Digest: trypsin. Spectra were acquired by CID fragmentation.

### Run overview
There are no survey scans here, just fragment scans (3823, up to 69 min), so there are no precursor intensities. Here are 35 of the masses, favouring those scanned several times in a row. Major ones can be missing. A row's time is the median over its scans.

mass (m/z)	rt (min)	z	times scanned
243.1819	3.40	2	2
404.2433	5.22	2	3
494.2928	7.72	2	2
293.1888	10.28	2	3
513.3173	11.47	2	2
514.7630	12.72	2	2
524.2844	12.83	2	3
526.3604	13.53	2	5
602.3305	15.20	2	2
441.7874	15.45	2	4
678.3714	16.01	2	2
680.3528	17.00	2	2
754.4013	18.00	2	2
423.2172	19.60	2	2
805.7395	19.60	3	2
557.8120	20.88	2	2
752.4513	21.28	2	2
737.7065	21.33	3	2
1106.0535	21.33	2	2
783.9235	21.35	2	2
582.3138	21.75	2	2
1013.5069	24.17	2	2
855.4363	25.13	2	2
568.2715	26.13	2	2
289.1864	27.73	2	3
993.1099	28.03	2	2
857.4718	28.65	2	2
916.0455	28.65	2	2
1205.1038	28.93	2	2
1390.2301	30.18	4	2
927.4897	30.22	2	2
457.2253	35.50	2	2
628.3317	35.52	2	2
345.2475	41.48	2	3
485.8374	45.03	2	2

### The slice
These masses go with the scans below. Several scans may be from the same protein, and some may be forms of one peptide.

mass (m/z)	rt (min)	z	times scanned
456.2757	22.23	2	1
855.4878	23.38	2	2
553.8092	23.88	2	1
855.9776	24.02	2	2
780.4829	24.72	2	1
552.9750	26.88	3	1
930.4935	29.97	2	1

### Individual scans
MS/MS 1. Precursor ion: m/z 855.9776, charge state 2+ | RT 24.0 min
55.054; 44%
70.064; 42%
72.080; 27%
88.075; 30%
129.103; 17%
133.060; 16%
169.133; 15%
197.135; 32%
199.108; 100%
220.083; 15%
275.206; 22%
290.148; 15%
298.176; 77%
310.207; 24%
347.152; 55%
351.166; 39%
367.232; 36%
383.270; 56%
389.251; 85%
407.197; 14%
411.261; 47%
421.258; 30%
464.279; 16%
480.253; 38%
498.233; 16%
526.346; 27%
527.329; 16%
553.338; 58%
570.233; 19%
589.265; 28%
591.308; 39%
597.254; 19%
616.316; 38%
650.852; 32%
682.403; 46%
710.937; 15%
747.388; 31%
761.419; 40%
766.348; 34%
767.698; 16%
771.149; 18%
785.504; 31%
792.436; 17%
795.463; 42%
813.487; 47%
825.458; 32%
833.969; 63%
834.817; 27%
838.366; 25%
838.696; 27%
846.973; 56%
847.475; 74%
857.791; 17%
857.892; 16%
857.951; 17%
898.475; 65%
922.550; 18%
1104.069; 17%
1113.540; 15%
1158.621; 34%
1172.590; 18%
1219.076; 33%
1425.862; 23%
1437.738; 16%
Candidate peptides: {"TPVLAAFLHGISN[Deamidated]NKK": "95%"}
Peak assignments: imm(P) = 70.064; imm(V) = 72.080; y1-H2O = 129.103; b2 = 199.108; y2 = 275.206; AAF internal = 290.148; b3 = 298.176; y3 = 389.251; b4 = 411.261; LHGI internal = 421.258; b5-H2O = 464.279; b6 = 553.338; y5 = 591.308; y12++ = 650.852; b7-H2O = 682.403; y7 = 761.419; b8 = 813.487; parent-H2O++ = 846.973; parent-NH3++ = 847.475; y8 = 898.475; y10 = 1158.621

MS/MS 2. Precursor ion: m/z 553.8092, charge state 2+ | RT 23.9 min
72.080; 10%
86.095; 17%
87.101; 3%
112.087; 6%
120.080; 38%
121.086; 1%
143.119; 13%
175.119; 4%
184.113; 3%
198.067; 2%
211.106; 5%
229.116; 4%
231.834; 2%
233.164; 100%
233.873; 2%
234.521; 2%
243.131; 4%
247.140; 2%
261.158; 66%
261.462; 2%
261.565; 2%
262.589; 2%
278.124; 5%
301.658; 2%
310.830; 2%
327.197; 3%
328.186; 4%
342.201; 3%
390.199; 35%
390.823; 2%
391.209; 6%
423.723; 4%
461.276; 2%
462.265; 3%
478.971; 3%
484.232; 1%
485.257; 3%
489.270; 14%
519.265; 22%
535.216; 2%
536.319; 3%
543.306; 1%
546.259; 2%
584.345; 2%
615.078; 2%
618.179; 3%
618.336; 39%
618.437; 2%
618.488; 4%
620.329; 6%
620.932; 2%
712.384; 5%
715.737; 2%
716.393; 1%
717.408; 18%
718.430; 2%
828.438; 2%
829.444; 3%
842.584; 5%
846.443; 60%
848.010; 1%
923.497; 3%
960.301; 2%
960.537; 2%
Candidate peptides: {"FLEVVQLCR": "90%"}
Peak assignments: imm(V) = 72.080; imm(L/I) = 86.095; imm(R-NH3) = 112.087; imm(F) = 120.080; y1 = 175.119; EV-H2O internal = 211.106; EV internal = 229.116; a2 = 233.164; LE internal = 243.131; b2 = 261.158; y2 = 278.124; VVQ internal = 327.197; EVV internal = 328.186; LEV internal = 342.201; b3 = 390.199; y3 = 391.209; y7++ = 423.723; a4 = 461.276; b4 = 489.270; y4 = 519.265; y5 = 618.336; b6 = 716.393; y6 = 717.408; y7-H2O = 828.438; y7 = 846.443

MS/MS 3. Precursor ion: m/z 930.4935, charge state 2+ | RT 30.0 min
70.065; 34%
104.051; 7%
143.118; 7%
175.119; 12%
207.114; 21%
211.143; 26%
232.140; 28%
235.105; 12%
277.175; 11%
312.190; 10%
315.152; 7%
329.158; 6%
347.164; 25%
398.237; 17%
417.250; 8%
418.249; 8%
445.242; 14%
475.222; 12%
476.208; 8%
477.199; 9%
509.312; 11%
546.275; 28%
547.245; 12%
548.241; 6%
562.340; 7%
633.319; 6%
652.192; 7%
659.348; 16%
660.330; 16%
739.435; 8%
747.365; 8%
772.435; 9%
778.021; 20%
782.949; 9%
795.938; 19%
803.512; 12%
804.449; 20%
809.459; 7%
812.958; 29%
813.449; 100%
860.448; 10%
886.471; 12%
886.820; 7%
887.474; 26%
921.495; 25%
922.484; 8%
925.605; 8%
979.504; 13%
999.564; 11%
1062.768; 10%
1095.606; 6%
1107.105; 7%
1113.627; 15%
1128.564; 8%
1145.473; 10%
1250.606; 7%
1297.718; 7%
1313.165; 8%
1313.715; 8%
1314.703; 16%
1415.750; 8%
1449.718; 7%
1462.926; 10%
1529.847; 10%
Candidate peptides: {"YGVPIWIGLNSNVTNGR": "70%", "LLRM[Oxidation]EPGTAAISRSWR": "5%", "something else": "25%"}
The evidence is split between these peptides.
Peak assignments for the first candidate: imm(P) = 70.065; y1 = 175.119; y2 = 232.140; y3-NH3 = 329.158; IGLN internal = 398.237; y6 = 660.330; y7 = 747.365; b8 = 886.471; parent-H2O++ = 921.495; b9 = 999.564; b10-H2O = 1095.606; b10 = 1113.627; b12 = 1314.703

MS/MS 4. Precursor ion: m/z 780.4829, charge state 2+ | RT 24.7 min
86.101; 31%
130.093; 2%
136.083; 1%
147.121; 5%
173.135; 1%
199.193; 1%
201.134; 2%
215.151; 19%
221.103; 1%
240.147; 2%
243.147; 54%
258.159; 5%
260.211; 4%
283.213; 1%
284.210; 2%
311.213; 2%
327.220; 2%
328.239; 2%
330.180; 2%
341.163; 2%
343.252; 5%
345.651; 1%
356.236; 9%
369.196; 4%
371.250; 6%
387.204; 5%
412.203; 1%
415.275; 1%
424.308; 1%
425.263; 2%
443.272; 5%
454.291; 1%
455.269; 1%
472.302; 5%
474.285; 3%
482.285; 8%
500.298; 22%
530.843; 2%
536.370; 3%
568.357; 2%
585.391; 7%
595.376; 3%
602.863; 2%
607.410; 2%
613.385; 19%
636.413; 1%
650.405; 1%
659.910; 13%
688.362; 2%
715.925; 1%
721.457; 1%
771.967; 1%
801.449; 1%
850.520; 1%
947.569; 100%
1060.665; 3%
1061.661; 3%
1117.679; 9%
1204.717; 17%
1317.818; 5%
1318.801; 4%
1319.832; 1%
Candidate peptides: {"AKRSGIIIYAIGIGK": "85%", "something else": "15%"}
Peak assignments: a3 = 328.239; b3 = 356.236; a4 = 415.275; b4-H2O = 425.263; b4 = 443.272; b5-H2O = 482.285; b5 = 500.298; y10++ = 530.843; b6-H2O = 595.376; y12++ = 602.863; b6 = 613.385; parent-NH3++ = 771.967; y9 = 947.569; y10 = 1060.665; y10 13C = 1061.661; y11 = 1117.679; y12 = 1204.717

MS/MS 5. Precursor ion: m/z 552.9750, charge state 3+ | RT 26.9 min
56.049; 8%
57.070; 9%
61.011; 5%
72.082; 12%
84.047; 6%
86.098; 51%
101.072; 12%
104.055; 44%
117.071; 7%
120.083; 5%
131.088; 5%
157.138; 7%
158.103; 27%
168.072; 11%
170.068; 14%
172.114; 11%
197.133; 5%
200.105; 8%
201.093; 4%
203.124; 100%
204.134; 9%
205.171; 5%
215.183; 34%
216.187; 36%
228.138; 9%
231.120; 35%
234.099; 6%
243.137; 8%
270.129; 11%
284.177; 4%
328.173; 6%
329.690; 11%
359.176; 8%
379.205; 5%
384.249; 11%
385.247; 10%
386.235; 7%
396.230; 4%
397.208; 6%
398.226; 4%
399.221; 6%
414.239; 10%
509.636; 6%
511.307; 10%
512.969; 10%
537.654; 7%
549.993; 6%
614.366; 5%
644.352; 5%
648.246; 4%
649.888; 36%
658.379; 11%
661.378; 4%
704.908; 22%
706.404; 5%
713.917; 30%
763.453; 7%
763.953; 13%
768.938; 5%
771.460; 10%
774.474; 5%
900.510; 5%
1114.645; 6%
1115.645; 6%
Candidate peptides: {"MVQAITLEIFLNHK": "99%"}
Peak assignments: imm(V) = 72.082; imm(E-H2O) = 84.047; imm(L/I) = 86.098; imm(Q) = 101.072; imm(M) = 104.055; imm(F) = 120.083; QA internal = 200.105; a2 = 203.124; VQ internal = 228.138; b2 = 231.120; LE internal = 243.137; y2 = 284.177; y5++ = 329.690; b3 = 359.176; y6++ = 386.235; y3 = 398.226; QAIT internal = 414.239; y4 = 511.307; y10++ = 614.366; b6 = 644.352; y11++ = 649.888; y5 = 658.379; y12-H2O++ = 704.908; y12++ = 713.917; y13++ = 763.453; y13++ 13C = 763.953; y6 = 771.460; y7 = 900.510; y9 = 1114.645; y9 13C = 1115.645

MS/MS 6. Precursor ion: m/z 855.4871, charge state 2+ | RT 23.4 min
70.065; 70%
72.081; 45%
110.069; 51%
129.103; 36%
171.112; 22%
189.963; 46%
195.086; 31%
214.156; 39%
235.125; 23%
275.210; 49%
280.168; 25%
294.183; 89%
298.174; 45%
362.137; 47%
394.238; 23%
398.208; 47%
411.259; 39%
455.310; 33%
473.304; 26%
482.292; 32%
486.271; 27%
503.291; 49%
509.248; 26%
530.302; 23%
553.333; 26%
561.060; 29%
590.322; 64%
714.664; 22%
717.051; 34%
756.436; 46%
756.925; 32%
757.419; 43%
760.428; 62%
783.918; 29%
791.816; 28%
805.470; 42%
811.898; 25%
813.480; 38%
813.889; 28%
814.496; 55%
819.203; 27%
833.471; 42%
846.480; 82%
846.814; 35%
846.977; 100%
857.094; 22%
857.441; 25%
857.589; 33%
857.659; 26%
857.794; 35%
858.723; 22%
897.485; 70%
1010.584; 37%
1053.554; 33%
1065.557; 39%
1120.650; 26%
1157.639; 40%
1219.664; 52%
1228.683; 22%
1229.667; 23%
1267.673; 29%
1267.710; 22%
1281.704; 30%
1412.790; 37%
Compared with scan 1, this peptide measures about 0.98 Da lighter. The peaks in common include that scan's b3, b4, b6, b8 and y2. Moved by the same mass: that scan's y5 to 590.322, y7 to 760.428, y8 to 897.485, y10 to 1157.639.
Candidate peptides: {"TPVLAAFLHGISNNKK": "99%"}
Peak assignments: imm(P) = 70.065; imm(V) = 72.081; imm(H) = 110.069; y1-H2O = 129.103; a2 = 171.112; HG internal = 195.086; y2 = 275.210; b3-H2O = 280.168; b3 = 298.174; b4 = 411.259; b5 = 482.292; y4-NH3 = 486.271; y4 = 503.291; b6 = 553.333; y5 = 590.322; y14++ = 756.436; y7 = 760.428; b8 = 813.480; parent-H2O++ = 846.480; parent-NH3++ = 846.977; y8 = 897.485; y9 = 1010.584; b11 = 1120.650; y10 = 1157.639; y11 = 1228.683; y12-H2O = 1281.704; y13 = 1412.790

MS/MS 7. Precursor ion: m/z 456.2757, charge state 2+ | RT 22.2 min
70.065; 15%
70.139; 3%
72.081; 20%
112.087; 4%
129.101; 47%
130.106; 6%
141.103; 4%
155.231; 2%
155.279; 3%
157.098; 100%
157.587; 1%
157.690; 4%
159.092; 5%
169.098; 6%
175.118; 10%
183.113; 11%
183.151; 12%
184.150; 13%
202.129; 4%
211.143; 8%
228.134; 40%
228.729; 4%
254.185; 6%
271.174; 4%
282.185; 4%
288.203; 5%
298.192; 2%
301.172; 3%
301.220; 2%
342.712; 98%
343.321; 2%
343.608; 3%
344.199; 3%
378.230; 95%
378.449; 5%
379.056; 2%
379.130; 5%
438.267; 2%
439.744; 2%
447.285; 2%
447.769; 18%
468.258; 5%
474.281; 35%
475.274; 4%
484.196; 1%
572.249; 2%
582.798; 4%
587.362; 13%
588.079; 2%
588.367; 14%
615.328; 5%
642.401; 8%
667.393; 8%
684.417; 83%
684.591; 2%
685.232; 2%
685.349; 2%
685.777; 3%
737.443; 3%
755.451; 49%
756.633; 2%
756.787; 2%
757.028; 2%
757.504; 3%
Candidate peptides: {"AGVLPWLR": "60%", "something else": "40%"}
Peak assignments: imm(P) = 70.065; imm(V) = 72.081; imm(R-NH3) = 112.087; GV-CO internal = 129.101; GV-CO internal 13C = 130.106; GV internal = 157.098; imm(W) = 159.092; y1 = 175.118; LP internal = 211.143; b3 = 228.134; y2-NH3 = 271.174; y2 = 288.203; y5++ = 342.712; b5 = 438.267; y3 = 474.281; y5-NH3 = 667.393; y5 = 684.417

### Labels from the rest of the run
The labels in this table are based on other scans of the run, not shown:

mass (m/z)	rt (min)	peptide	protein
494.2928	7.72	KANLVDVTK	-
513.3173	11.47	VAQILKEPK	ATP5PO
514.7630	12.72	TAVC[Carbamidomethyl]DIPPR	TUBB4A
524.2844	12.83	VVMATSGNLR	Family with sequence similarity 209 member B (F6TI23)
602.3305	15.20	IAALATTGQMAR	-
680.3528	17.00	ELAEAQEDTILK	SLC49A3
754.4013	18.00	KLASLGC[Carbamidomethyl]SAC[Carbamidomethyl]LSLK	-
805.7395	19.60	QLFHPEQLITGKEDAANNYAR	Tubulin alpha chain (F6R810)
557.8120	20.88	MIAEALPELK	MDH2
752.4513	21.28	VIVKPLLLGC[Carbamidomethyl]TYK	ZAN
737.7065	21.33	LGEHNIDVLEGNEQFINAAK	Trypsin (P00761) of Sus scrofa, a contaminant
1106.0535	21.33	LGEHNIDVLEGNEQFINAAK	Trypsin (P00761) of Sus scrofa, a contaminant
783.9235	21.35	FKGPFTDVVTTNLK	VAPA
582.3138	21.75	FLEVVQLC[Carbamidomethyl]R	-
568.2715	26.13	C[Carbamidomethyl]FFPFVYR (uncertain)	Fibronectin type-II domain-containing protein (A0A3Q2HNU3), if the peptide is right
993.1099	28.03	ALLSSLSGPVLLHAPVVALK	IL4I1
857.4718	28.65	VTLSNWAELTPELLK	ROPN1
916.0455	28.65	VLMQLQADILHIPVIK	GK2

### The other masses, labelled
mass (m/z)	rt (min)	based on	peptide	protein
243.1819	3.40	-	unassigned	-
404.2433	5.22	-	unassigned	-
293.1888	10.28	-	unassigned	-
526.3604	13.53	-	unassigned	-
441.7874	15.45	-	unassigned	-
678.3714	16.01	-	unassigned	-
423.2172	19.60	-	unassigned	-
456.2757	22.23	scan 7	AGVLPWLR (uncertain)	-
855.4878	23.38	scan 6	TPVLAAFLHGISNNKK	-
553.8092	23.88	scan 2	FLEVVQLCR	-
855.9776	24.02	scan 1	TPVLAAFLHGISN[Deamidated]NKK	-
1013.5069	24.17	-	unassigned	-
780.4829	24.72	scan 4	AKRSGIIIYAIGIGK	-
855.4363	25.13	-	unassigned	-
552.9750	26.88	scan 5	MVQAITLEIFLNHK	-
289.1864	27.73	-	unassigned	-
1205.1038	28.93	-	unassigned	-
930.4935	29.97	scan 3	YGVPIWIGLNSNVTNGR (uncertain)	-
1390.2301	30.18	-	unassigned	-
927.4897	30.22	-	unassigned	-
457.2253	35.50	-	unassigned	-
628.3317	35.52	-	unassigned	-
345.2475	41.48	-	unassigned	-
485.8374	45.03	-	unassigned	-